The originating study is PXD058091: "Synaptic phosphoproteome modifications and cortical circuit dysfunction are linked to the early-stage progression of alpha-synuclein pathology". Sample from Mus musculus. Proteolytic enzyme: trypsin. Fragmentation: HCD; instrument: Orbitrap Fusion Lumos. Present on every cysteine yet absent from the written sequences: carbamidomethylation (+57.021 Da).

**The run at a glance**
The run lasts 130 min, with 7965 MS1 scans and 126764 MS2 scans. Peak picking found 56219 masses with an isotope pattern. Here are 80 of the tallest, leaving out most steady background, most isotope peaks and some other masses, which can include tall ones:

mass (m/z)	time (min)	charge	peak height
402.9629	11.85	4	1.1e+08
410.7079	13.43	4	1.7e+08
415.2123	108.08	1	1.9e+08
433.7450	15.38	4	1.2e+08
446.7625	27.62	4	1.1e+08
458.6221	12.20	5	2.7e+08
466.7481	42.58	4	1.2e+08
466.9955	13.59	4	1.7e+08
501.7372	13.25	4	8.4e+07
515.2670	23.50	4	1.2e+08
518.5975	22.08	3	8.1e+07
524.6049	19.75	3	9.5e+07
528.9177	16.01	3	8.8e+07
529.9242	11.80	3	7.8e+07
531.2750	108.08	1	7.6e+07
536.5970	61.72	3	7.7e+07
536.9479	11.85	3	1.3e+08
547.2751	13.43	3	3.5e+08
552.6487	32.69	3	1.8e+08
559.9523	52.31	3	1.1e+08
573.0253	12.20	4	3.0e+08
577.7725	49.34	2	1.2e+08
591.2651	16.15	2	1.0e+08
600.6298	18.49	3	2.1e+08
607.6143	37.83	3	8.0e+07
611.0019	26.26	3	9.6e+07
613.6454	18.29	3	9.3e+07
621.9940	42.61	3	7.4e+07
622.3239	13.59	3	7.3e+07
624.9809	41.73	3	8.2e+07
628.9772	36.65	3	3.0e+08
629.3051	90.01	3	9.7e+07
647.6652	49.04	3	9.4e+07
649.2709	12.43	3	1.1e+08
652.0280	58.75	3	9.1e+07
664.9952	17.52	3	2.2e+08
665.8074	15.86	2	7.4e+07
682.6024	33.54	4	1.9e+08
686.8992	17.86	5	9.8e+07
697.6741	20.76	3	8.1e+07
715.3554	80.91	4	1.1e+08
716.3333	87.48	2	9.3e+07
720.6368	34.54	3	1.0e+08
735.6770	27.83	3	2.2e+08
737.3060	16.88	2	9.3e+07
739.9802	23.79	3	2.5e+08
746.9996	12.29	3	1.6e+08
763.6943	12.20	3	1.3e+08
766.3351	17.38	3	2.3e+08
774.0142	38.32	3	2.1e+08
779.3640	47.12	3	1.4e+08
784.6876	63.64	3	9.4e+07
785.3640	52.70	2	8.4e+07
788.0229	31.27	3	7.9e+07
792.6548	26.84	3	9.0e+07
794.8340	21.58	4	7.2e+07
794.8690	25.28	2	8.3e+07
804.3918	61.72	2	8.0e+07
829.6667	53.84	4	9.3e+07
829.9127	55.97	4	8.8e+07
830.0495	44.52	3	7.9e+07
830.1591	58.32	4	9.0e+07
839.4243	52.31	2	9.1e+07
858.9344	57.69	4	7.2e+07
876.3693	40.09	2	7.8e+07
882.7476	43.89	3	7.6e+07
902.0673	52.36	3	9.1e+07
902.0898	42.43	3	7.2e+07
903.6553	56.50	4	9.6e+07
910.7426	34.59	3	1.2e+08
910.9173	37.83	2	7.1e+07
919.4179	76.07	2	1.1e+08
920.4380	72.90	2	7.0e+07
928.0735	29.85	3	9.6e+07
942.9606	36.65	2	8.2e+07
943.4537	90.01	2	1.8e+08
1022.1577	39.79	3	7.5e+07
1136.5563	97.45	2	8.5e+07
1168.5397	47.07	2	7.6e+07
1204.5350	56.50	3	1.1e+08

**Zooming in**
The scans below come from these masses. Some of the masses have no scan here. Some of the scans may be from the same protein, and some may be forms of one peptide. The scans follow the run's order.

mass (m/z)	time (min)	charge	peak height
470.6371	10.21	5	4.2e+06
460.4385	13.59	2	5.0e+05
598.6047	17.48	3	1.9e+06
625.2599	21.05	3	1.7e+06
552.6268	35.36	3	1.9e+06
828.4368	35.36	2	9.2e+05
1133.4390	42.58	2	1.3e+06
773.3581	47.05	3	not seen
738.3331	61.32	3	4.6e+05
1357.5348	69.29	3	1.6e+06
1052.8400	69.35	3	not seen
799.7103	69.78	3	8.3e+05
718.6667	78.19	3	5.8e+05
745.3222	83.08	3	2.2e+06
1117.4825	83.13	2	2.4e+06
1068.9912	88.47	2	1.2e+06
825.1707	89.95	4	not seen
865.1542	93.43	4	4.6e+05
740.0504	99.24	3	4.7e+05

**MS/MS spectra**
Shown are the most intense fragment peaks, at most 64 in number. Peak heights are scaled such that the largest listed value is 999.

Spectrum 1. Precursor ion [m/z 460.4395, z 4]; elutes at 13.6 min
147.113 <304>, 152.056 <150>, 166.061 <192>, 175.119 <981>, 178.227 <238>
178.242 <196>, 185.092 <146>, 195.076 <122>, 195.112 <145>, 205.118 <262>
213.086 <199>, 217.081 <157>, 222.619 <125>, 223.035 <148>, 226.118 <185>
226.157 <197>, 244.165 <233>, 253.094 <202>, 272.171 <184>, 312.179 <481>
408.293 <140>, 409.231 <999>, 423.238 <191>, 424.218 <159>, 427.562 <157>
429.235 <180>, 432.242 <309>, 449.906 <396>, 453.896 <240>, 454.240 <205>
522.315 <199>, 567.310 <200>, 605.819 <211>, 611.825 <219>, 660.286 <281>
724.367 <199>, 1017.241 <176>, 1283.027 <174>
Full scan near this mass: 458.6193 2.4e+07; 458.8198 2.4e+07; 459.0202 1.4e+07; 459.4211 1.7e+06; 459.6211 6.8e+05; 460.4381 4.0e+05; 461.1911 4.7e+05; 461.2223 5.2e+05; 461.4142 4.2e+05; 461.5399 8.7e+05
Peak annotations:
mz,ion
175.119,y1 +R
312.179,y2 +H
409.231,y3 +P
205.118,y3++
522.315,y4 +L
724.367,y6 +SD
Best hit: GS[Phospho]SDGRGSDSESDLPHR
Probability correct: 0.20
Alternatives: GSSDGRGSDS[Phospho]ESDLPHR 0.20; GSSDGRGS[Phospho]DSESDLPHR 0.20; GSS[Phospho]DGRGSDSESDLPHR 0.20; none of these 0.20
The doubt is over which residue is modified.

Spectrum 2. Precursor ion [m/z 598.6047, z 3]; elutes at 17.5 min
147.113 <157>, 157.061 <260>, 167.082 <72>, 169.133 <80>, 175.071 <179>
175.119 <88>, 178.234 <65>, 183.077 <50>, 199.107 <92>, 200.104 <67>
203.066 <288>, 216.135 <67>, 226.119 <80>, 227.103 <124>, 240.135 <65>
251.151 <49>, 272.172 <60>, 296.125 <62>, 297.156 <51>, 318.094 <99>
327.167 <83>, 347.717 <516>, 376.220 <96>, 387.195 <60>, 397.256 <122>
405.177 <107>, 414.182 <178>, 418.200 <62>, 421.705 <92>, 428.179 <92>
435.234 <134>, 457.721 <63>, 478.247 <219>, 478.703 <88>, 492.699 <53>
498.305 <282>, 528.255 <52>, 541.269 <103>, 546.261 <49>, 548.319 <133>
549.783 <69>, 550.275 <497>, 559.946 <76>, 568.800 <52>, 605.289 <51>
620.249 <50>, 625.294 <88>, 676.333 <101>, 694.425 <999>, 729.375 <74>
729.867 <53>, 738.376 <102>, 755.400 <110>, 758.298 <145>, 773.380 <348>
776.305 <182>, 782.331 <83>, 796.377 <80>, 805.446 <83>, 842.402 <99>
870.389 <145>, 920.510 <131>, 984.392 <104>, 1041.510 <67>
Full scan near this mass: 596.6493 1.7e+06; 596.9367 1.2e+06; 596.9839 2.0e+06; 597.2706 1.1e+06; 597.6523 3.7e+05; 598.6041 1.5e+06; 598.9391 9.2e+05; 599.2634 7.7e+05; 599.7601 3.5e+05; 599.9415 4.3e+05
Peak annotations:
mz,ion
147.113,y1 +K
397.256,y3 +HL
498.305,y4 +T
694.425,y6 +PV
347.717,y6++
796.377,y14++
203.066,b2 +SD
318.094,b3 +D
620.249,b6 +SKS
776.305,b8-H3PO4
175.071,a2
435.234,PVTH internal
548.319,PVTHL internal
Best hit: SDDSKSSS[Phospho]PEPVTHLK
Probability correct: 0.65
Alternatives: SDDSKSS[Phospho]SPEPVTHLK 0.20; SDDSKS[Phospho]SSPEPVTHLK 0.05; SDDS[Phospho]KSSSPEPVTHLK 0.05
The doubt is over which residue is modified.

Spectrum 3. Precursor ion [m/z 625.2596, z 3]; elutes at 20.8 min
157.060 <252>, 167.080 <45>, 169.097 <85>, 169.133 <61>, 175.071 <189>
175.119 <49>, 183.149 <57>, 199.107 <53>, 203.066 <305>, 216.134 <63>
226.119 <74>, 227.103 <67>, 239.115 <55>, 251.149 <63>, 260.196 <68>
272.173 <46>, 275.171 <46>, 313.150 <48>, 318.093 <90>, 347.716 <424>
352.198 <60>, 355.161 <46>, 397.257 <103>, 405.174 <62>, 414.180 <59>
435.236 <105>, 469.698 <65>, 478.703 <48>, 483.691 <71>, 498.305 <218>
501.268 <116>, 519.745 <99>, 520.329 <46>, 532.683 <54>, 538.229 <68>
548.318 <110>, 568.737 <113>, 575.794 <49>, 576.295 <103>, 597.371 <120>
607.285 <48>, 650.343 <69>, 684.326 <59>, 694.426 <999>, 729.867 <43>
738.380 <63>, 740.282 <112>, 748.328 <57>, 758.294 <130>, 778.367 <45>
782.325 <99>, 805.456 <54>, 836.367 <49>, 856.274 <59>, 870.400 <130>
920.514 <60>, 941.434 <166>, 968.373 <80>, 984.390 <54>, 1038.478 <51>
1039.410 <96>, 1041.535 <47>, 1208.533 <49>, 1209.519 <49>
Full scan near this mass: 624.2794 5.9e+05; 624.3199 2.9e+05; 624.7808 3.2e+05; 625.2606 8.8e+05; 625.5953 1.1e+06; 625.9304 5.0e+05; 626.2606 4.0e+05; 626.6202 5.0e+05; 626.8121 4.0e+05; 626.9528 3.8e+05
Peak annotations:
mz,ion
260.196,y2 +LK
397.257,y3 +H
498.305,y4 +T
597.371,y5 +V
694.426,y6 +P
347.716,y6++
920.514,y8 +PE
203.066,b2 +SD
318.093,b3 +D
805.456,y7-H2O
856.274,b8-H3PO4
175.071,a2
199.107,PE-CO internal
216.134,SK internal
227.103,PE internal
239.115,TH internal
251.149,HL internal
352.198,THL internal
435.236,PVTH internal
548.318,PVTHL internal
Best hit: SDDSKS[Phospho]SS[Phospho]PEPVTHLK
Probability correct: 0.30
Alternatives: SDDSKSS[Phospho]S[Phospho]PEPVTHLK 0.25; SDDS[Phospho]KSSS[Phospho]PEPVTHLK 0.15; SDDSKS[Phospho]S[Phospho]SPEPVTHLK 0.10; none of these 0.20
The doubt is over which residue is modified.

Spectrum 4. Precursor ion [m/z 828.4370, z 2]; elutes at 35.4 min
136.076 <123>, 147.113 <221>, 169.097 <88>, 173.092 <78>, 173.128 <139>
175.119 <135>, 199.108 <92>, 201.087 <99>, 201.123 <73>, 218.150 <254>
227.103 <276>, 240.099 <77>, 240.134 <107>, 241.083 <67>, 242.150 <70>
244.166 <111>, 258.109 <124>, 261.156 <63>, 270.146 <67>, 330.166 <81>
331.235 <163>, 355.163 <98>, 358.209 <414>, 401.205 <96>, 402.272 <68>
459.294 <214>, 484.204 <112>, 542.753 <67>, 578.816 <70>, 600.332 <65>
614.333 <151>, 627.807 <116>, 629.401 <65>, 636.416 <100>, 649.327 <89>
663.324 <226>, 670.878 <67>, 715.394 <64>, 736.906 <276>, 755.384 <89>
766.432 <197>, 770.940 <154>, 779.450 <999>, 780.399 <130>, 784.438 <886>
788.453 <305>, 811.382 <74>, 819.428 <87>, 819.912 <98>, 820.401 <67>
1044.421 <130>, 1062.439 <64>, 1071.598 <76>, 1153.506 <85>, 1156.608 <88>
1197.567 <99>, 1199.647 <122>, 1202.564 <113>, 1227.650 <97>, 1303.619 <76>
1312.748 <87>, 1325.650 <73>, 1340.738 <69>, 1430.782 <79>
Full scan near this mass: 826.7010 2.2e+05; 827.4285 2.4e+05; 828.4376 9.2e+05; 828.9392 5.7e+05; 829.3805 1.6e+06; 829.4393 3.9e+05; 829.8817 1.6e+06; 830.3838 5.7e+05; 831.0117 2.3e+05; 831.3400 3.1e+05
Peak annotations:
mz,ion
147.113,y1 +K
218.150,y2 +A
331.235,y3 +L
402.272,y4 +A
459.294,y5 +G
629.401,y7 +GI
542.753,b9++
1197.567,b10 +I
627.807,b11++ +G
1325.650,b12 +A
663.324,b12++
755.384,b14++ +LA
201.123,y2-NH3
766.432,b7-H3PO4
578.816,b11-H3PO4++
1227.650,b12-H3PO4
614.333,b12-H3PO4++
1340.738,b13-H3PO4
670.878,b13-H3PO4++
779.450,precursor-H3PO4++
819.428,precursor-H2O++
242.150,IGA internal
136.076,Imm-Y
Best hit: LKRNS[Phospho]NAYGIGALAK
Probability correct: 0.99
Alternatives: n/a

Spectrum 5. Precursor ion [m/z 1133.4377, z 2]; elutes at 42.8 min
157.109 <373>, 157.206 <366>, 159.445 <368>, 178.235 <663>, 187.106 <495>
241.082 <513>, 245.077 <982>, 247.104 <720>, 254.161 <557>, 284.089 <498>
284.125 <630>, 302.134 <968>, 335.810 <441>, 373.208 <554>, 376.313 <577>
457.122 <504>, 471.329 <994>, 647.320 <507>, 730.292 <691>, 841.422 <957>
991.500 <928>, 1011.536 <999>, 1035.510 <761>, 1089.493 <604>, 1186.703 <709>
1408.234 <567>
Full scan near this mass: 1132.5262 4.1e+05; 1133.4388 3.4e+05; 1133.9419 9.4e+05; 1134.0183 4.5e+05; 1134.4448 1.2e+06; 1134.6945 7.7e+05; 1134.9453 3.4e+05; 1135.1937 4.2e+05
Peak annotations:
mz,ion
247.104,y2 +NN
187.106,b2 +VS
302.134,b3 +D
284.125,b3-H2O
Best hit: VSDVTSSGVQS[Phospho]FDEEEGDANN
Probability correct: 0.40
Alternatives: VSDVTSS[Phospho]GVQSFDEEEGDANN 0.10; VSDVTS[Phospho]SGVQSFDEEEGDANN 0.05; none of these 0.45
The doubt is over which residue is modified.

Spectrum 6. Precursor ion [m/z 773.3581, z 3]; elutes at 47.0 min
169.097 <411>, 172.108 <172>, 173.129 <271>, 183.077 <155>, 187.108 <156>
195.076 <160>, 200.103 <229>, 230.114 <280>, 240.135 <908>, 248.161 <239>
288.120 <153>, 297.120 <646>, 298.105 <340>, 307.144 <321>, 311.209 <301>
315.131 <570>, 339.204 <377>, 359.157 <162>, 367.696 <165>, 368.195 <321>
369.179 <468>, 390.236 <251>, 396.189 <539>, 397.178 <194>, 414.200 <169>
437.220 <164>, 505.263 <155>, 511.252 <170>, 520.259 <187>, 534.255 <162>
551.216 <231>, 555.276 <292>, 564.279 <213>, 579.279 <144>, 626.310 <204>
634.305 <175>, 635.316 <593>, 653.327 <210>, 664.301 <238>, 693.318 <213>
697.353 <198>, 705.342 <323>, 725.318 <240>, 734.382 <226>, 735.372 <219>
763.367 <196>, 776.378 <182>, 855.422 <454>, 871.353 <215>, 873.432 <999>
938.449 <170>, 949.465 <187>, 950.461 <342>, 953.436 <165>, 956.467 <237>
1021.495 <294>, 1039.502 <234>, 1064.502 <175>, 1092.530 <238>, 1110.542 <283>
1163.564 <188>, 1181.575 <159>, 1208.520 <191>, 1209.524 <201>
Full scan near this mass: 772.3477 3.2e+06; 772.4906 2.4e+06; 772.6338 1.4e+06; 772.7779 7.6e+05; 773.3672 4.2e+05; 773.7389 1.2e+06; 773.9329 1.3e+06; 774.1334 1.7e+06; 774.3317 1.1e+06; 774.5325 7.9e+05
Peak annotations:
mz,ion
511.252,b5
1039.502,b11
734.382,b8-H2O
735.372,b8-NH3
950.461,b10-H2O
1021.495,b11-H2O
Best hit: IDGPQGLASEACSWGPELSMGR
Probability correct: 0.60
Alternatives: none of these 0.40

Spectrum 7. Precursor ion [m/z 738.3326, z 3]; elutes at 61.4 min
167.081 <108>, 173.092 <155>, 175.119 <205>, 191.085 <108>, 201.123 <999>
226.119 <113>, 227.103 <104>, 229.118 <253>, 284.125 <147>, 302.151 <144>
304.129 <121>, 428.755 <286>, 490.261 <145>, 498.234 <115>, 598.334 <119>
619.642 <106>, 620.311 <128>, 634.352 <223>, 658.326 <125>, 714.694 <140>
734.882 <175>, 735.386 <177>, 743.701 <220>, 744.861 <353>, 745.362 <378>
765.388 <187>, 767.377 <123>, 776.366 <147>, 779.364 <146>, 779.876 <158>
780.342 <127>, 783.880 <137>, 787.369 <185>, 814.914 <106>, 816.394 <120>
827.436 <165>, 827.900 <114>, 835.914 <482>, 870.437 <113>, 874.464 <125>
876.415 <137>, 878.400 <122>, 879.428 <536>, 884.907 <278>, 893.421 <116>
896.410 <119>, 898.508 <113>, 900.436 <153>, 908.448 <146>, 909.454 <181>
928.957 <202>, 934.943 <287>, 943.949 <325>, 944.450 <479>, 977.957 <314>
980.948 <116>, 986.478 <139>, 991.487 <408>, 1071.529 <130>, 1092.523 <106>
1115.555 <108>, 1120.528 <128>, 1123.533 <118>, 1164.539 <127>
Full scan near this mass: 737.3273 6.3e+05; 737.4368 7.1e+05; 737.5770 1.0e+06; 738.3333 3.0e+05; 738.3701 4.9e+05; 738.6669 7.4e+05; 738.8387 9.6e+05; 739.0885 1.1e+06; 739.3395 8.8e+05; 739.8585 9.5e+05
Peak annotations:
mz,ion
175.119,y1 +R
634.352,y6
765.388,y7 +M
991.487,y9 +PE
744.861,y13++
884.907,y15++ +LS[Phospho]
229.118,b2 +DL
779.364,y14-H3PO4++
835.914,y15-H3PO4++
879.428,y16-H3PO4++
943.949,y17-H3PO4++
201.123,a2
498.234,PRED internal
745.362,y13++ M+1
944.450,y17-H3PO4++ M+1
Best hit: DLESLS[Phospho]PREDPEMSTALSR
Probability correct: 0.99
Alternatives: n/a

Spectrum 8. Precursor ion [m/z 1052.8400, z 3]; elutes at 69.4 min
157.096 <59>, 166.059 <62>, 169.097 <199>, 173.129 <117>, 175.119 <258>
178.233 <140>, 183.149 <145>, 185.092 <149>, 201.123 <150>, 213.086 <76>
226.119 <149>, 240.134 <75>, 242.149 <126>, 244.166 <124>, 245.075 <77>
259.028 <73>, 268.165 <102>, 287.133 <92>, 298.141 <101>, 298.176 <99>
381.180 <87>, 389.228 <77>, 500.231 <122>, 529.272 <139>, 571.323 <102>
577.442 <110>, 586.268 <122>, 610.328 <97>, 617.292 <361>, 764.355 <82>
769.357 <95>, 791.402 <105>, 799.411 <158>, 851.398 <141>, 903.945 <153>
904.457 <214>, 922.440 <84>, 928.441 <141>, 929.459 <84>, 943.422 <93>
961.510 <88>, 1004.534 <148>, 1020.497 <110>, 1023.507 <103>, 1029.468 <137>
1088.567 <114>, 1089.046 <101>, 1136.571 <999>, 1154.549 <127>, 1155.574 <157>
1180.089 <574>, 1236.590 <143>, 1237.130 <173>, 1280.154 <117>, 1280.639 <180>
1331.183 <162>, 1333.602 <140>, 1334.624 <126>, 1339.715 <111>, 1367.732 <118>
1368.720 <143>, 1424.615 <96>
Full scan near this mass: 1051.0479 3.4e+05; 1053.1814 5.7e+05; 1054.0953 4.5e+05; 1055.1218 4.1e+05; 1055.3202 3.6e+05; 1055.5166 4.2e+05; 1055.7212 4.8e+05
Peak annotations:
mz,ion
175.119,y1 +R
799.411,y7
1154.549,y10 +PEE
903.945,y16++
1136.571,y21++
1180.089,y22++ +S
1280.154,y24++ +SL
201.123,b2 +TV
586.268,y5-NH3
500.231,b5-H3PO4
173.129,a2
298.141,PEA internal
298.176,LSP internal
Best hit: TVS[Phospho]ETSLSPAPSLPEAAQRPEEPVPEAMR
Probability correct: 0.60
Alternatives: TVSET[Phospho]SLSPAPSLPEAAQRPEEPVPEAMR 0.20; none of these 0.20
The doubt is over which residue is modified.

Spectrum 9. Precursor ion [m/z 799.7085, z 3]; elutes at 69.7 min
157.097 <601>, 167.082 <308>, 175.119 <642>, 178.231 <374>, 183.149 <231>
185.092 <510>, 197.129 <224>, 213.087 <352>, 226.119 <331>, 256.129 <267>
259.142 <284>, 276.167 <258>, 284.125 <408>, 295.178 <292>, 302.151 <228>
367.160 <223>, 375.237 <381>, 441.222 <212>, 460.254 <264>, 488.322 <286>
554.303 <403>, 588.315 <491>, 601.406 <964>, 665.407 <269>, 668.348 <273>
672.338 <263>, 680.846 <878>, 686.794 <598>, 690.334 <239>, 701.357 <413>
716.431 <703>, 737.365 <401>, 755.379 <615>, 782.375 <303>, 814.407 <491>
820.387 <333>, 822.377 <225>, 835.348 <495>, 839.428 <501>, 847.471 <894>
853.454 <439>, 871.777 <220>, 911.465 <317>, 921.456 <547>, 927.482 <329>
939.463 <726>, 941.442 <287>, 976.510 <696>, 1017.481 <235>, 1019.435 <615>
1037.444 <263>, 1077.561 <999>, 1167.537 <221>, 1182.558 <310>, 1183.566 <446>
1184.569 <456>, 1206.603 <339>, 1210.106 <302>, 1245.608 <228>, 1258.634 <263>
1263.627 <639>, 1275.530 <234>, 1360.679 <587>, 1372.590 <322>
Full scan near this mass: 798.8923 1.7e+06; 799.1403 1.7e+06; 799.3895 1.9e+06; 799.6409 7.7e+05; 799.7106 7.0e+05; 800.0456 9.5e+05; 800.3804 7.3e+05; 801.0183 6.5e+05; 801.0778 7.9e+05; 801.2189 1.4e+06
Peak annotations:
mz,ion
175.119,y1 +R
276.167,y2 +T
375.237,y3 +V
488.322,y4 +L
601.406,y5 +L
716.431,y6 +D
847.471,y7 +M
976.510,y8 +E
1077.561,y9 +T
1206.603,y10 +E
1263.627,y11 +G
1360.679,y12 +P
680.846,y12++
1037.444,b9
259.142,y2-NH3
1245.608,y11-H2O
921.456,y17-NH3++
441.222,b4-H3PO4
554.303,b5-H3PO4
668.348,b6-H3PO4
755.379,b7-H3PO4
835.348,b7-H2O
939.463,b9-H3PO4
1019.435,b9-H2O
157.097,SP-CO internal
167.082,SP-H2O internal
185.092,SP internal
284.125,PGE internal
Best hit: SRQS[Phospho]LNSPSPGETEMDLLVTR
Probability correct: 0.60
Alternatives: S[Phospho]RQSLNSPSPGETEMDLLVTR 0.40
The doubt is over which residue is modified.

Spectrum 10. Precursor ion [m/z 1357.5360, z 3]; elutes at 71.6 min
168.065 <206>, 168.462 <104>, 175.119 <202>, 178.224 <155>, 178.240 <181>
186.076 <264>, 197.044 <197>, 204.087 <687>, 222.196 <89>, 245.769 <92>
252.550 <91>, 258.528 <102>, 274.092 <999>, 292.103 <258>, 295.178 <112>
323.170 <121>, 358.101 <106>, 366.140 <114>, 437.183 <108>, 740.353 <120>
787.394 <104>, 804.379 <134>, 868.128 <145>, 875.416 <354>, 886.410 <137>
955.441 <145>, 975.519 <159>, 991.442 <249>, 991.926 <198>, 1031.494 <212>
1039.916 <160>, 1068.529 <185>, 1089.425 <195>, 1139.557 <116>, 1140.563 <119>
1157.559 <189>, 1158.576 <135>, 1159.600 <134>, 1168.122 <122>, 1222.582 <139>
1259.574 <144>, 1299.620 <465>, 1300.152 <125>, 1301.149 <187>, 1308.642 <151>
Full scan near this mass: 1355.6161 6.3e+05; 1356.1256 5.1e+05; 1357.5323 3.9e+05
Peak annotations: none
Best hit: no peptide assigned

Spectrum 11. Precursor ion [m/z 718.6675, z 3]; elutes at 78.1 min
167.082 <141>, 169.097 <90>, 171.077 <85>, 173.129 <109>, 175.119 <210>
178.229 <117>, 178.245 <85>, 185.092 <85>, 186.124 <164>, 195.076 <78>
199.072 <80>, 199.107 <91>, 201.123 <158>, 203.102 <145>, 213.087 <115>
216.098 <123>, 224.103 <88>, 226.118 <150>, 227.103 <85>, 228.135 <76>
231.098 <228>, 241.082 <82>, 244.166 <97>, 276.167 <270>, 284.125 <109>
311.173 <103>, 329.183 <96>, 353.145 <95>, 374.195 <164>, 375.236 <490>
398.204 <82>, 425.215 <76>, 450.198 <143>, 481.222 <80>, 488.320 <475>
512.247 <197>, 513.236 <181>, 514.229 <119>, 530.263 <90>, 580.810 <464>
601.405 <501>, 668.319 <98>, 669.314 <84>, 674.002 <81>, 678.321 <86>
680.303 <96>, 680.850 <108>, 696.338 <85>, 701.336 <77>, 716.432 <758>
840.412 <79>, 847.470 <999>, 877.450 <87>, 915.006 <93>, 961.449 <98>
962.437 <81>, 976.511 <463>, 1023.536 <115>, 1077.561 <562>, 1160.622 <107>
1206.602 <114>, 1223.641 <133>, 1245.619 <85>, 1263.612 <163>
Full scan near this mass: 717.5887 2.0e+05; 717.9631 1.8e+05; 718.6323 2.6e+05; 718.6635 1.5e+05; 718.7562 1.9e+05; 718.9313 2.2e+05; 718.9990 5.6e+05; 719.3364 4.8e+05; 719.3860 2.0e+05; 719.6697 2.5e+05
Peak annotations:
mz,ion
175.119,y1 +R
276.167,y2 +T
375.236,y3 +V
488.320,y4 +L
601.405,y5 +L
716.432,y6 +D
847.470,y7 +M
976.511,y8 +E
1077.561,y9 +T
1206.602,y10 +E
1263.612,y11 +G
680.850,y12++ +P
216.098,b2 +QS
329.183,b3 +L
530.263,b5 +NS
1245.619,y11-H2O
199.072,b2-NH3
311.173,b3-H2O
425.215,b4-H2O
512.247,b5-H2O
513.236,b5-NH3
696.338,b7-H3PO4
167.082,SP-H2O internal
173.129,SL-CO internal
185.092,SP internal
201.123,SL internal
203.102,ET-CO internal
213.087,ET-H2O internal
228.135,LN internal
231.098,ET internal
284.125,PGE internal
Best hit: QSLNSPS[Phospho]PGETEMDLLVTR
Probability correct: 0.95
Alternatives: n/a

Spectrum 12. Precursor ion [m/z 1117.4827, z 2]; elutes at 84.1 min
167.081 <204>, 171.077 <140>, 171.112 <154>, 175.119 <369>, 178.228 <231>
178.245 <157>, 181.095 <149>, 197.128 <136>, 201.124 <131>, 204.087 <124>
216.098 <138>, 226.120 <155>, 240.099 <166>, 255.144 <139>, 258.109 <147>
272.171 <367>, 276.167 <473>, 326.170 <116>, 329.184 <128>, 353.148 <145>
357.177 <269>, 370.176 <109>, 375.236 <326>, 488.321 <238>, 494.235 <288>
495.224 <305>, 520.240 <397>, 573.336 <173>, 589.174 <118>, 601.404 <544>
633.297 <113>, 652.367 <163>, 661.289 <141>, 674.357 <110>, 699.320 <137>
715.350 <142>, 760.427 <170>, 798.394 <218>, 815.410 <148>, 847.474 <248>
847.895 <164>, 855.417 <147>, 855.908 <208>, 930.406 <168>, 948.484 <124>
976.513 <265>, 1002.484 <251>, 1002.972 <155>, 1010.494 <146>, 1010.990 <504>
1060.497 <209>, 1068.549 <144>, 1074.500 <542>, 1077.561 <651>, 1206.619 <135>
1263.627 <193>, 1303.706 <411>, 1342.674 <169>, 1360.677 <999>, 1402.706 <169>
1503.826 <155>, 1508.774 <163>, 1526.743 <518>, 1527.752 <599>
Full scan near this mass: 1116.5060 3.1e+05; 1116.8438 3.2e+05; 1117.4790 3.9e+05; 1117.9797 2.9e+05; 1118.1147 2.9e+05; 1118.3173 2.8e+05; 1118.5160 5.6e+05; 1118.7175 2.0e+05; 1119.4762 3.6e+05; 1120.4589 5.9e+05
Compared with scan 11, this peptide measures about 79.97 Da heavier. The peaks in common include that scan's y3, y4, y5, y7, y8, y9, y10 and y11.
Peak annotations:
mz,ion
175.119,y1 +R
276.167,y2 +T
375.236,y3 +V
488.321,y4 +L
601.404,y5 +L
847.474,y7 +MD
976.513,y8 +E
1077.561,y9 +T
1206.619,y10 +E
1263.627,y11 +G
1360.677,y12 +P
216.098,b2 +QS
329.184,b3 +L
1342.674,y12-H2O
715.350,y13-H3PO4++
1526.743,y14-H3PO4
1527.752,y14-H3PO4 M+1
Best hit: QSLNS[Phospho]PS[Phospho]PGETEMDLLVTR
Probability correct: 0.98
Alternatives: n/a

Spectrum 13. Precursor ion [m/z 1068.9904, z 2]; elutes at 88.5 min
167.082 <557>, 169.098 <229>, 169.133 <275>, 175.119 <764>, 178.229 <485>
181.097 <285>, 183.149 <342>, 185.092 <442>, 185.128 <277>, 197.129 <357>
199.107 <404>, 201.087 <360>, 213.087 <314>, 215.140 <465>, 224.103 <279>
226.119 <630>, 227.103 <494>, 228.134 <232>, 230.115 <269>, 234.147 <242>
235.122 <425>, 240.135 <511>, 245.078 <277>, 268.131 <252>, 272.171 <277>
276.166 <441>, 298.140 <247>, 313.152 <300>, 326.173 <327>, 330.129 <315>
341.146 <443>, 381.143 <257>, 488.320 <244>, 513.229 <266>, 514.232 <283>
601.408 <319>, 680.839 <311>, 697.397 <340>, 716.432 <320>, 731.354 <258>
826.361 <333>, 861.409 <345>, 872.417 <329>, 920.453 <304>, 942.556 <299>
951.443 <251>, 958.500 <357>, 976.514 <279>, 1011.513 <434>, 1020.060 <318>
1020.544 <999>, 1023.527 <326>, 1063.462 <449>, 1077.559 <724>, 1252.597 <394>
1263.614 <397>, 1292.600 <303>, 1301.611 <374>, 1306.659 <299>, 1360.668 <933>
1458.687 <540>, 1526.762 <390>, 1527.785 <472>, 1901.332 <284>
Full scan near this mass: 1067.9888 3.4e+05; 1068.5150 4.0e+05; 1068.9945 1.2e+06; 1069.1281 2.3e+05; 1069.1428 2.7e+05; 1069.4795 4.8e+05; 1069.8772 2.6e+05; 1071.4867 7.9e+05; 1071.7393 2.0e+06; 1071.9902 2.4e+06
Against scan 11, this peptide measures about 17.01 Da lighter. Shared peaks include scan 11's y2, y4, y5, y6, y8, y9, y11 and y12++.
Peak annotations:
mz,ion
175.119,y1 +R
276.166,y2 +T
488.320,y4 +LV
601.408,y5 +L
716.432,y6 +D
976.514,y8 +EM
1077.559,y9 +T
1263.614,y11 +GE
1360.668,y12 +P
680.839,y12++
513.229,b5
958.500,y8-H2O
1526.762,y14-H3PO4
1063.462,b11-H3PO4
Best hit: [Gln->pyro-Glu]-QSLNSPS[Phospho]PGETEMDLLVTR
Probability correct: 0.90
Alternatives: n/a

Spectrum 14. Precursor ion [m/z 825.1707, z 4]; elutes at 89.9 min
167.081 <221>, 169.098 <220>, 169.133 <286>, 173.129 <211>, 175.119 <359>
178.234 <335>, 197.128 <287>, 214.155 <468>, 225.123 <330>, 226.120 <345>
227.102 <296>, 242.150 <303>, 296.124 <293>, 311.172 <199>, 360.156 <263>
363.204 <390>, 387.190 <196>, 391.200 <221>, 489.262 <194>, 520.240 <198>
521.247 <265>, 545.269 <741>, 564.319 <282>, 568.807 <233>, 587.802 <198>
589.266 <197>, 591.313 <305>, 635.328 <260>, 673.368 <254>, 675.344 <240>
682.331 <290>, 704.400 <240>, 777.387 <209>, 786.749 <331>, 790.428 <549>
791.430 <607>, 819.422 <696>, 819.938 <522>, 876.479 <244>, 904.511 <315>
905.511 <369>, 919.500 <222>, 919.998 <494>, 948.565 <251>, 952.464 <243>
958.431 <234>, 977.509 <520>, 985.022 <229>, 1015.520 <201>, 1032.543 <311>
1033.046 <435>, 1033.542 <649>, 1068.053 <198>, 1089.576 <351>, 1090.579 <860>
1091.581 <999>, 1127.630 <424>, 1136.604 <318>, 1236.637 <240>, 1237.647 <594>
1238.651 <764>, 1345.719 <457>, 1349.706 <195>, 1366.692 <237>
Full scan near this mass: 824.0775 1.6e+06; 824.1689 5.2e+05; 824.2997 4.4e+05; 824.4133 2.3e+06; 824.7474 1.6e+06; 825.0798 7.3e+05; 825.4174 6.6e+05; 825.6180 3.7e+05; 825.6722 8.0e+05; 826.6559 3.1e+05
Peak annotations:
mz,ion
175.119,y1 +R
545.269,y5
682.331,y6 +H
391.200,y7++ +V
977.509,y9 +PV
489.262,y9++
1090.579,y10 +L
1345.719,y13 +PSA
673.368,y13++
360.156,y3-NH3
1091.581,y10 M+1
Best hit: AAADPFDTS[Phospho]SGSVQLIAIKPSALPVVHPASDR
Probability correct: 0.15
Alternatives: AAADPFDTSSGS[Phospho]VQLIAIKPSALPVVHPASDR 0.15; AAADPFDTSS[Phospho]GSVQLIAIKPSALPVVHPASDR 0.15; AAADPFDT[Phospho]SSGSVQLIAIKPSALPVVHPASDR 0.10; none of these 0.45
The doubt is over which residue is modified.

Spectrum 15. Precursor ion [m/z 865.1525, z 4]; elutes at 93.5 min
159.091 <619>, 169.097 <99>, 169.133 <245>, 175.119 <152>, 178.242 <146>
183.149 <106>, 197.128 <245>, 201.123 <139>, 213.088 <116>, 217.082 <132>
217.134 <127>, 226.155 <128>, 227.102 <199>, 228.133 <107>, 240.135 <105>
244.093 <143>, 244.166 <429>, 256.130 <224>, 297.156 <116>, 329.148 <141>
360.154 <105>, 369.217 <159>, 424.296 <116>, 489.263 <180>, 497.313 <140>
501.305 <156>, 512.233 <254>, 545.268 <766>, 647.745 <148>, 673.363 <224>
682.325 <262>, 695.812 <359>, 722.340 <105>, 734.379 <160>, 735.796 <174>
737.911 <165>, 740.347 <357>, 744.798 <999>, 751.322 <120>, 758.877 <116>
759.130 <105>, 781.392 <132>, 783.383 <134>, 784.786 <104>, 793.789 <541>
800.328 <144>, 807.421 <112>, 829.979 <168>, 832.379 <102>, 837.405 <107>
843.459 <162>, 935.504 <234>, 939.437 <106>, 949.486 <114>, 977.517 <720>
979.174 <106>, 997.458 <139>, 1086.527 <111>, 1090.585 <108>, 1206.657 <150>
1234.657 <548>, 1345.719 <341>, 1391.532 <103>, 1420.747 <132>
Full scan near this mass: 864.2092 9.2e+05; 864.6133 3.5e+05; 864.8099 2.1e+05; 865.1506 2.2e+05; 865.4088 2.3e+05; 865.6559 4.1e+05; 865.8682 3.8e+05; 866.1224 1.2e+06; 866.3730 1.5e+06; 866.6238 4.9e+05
Peak annotations:
mz,ion
175.119,y1 +R
545.268,y5
682.325,y6 +H
781.392,y7 +V
977.517,y9 +PV
489.263,y9++
1090.585,y10 +L
1345.719,y13 +PSA
673.363,y13++
329.148,b4
360.154,y3-NH3
256.130,PSA internal
Best hit: AAADPFDTS[Phospho]S[Phospho]GS[Phospho]VQLIAIKPSALPVVHPASDR
Probability correct: 0.30
Alternatives: AAADPFDT[Phospho]S[Phospho]SGS[Phospho]VQLIAIKPSALPVVHPASDR 0.20; AAADPFDT[Phospho]SS[Phospho]GS[Phospho]VQLIAIKPSALPVVHPASDR 0.20; AAADPFDT[Phospho]S[Phospho]S[Phospho]GSVQLIAIKPSALPVVHPASDR 0.15; none of these 0.15
The doubt is over which residue is modified.

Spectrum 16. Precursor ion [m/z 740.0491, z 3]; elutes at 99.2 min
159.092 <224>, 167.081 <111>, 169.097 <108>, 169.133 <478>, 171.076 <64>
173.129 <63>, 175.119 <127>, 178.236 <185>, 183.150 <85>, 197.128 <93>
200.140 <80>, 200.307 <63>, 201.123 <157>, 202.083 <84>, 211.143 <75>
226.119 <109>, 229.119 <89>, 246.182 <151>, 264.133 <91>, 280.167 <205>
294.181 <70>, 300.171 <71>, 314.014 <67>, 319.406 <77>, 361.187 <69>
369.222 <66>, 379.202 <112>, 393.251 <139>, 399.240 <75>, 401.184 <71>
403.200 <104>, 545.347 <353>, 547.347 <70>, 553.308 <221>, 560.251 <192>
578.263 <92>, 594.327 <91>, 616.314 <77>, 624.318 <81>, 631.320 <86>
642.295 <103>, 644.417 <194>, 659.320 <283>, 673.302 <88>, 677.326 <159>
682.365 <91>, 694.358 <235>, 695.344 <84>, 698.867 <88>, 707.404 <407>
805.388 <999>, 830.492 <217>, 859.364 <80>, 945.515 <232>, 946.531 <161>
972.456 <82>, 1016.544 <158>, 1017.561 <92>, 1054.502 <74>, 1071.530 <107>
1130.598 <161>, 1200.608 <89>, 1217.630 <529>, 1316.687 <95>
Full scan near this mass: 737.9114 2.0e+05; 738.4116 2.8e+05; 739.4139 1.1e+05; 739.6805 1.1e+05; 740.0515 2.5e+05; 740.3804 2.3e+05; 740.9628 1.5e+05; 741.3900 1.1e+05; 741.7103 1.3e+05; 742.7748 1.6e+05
Peak annotations:
mz,ion
246.182,y2 +VK
545.347,y4 +WL
644.417,y5 +V
830.492,y6 +W
945.515,y7 +D
1016.544,y8 +A
1130.598,y9 +N
1217.630,y10 +S
1316.687,y11 +V
211.143,b2 +LP
578.263,b5 +S[Phospho]LS
677.326,b6 +V
805.388,b7 +Q
1200.608,y10-NH3
698.867,y12-NH3++
280.167,b3-H3PO4
393.251,b4-H3PO4
560.251,b5-H2O
659.320,b6-H2O
707.404,b7-H3PO4
1071.530,b10-NH3
183.150,a2
169.133,PV-CO internal
173.129,LS-CO internal
197.128,PV internal
201.123,LS internal
202.083,SN internal
226.119,QP internal
300.171,WL internal
399.240,VWL internal
401.184,DWV internal
159.092,Imm-W
Best hit: LPS[Phospho]LSVQPVSNADWVWLVK
Probability correct: 0.98
Alternatives: n/a

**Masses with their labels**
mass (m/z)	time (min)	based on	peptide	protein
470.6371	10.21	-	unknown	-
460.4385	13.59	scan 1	GS[Phospho]SDGRGSDSESDLPHR (site uncertain)	Limch1
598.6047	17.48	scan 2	SDDSKSSS[Phospho]PEPVTHLK (site uncertain)	Arhgap1
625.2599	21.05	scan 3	SDDSKS[Phospho]SS[Phospho]PEPVTHLK (site uncertain)	Arhgap1
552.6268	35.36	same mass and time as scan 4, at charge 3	LKRNS[Phospho]NAYGIGALAK	Fam131b
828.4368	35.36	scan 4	LKRNS[Phospho]NAYGIGALAK	Fam131b
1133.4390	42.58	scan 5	VSDVTSSGVQS[Phospho]FDEEEGDANN (only a guess)	Fam131b, if the peptide is right
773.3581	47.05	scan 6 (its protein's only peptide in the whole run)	IDGPQGLASEACSWGPELSMGR (uncertain)	Frmpd1, if the peptide is right (rests on one peptide)
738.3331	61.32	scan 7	DLESLS[Phospho]PREDPEMSTALSR	Fam131b
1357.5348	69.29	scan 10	unknown	-
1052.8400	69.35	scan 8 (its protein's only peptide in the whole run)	TVS[Phospho]ETSLSPAPSLPEAAQRPEEPVPEAMR (uncertain)	Radil, if the peptide is right (rests on one peptide)
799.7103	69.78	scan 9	SRQS[Phospho]LNSPSPGETEMDLLVTR (site uncertain)	RIKEN cDNA D430041D05 gene (A0A2R8VKG2)
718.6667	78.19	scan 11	QSLNSPS[Phospho]PGETEMDLLVTR	RIKEN cDNA D430041D05 gene (A0A2R8VKG2)
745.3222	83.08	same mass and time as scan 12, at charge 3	QSLNS[Phospho]PS[Phospho]PGETEMDLLVTR	RIKEN cDNA D430041D05 gene (A0A2R8VKG2)
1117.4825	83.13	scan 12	QSLNS[Phospho]PS[Phospho]PGETEMDLLVTR	RIKEN cDNA D430041D05 gene (A0A2R8VKG2)
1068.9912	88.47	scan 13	[Gln->pyro-Glu]-QSLNSPS[Phospho]PGETEMDLLVTR	RIKEN cDNA D430041D05 gene (A0A2R8VKG2)
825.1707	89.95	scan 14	AAADPFDTS[Phospho]SGSVQLIAIKPSALPVVHPASDR (only a guess)	RIKEN cDNA D430041D05 gene (A0A2R8VKG2), if the peptide is right
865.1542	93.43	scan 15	AAADPFDTS[Phospho]S[Phospho]GS[Phospho]VQLIAIKPSALPVVHPASDR (only a guess)	RIKEN cDNA D430041D05 gene (A0A2R8VKG2), if the peptide is right
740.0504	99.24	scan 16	LPS[Phospho]LSVQPVSNADWVWLVK	Arfgef3

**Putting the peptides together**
- Scans 4 and 7: 2 peptides of Protein FAM131B (Fam131b, Q3TY60). These scans cover residues 43-57 and 292-310 of its 332 residues. Scan 5 may belong here too.
- Scans 9, 11, 12 and 13: 2 peptides of RIKEN cDNA D430041D05 gene (D430041D05Rik, A0A2R8VKG2). These scans cover residues 1723-1743 of its 2099 residues. Scans 14 and 15 may belong here too.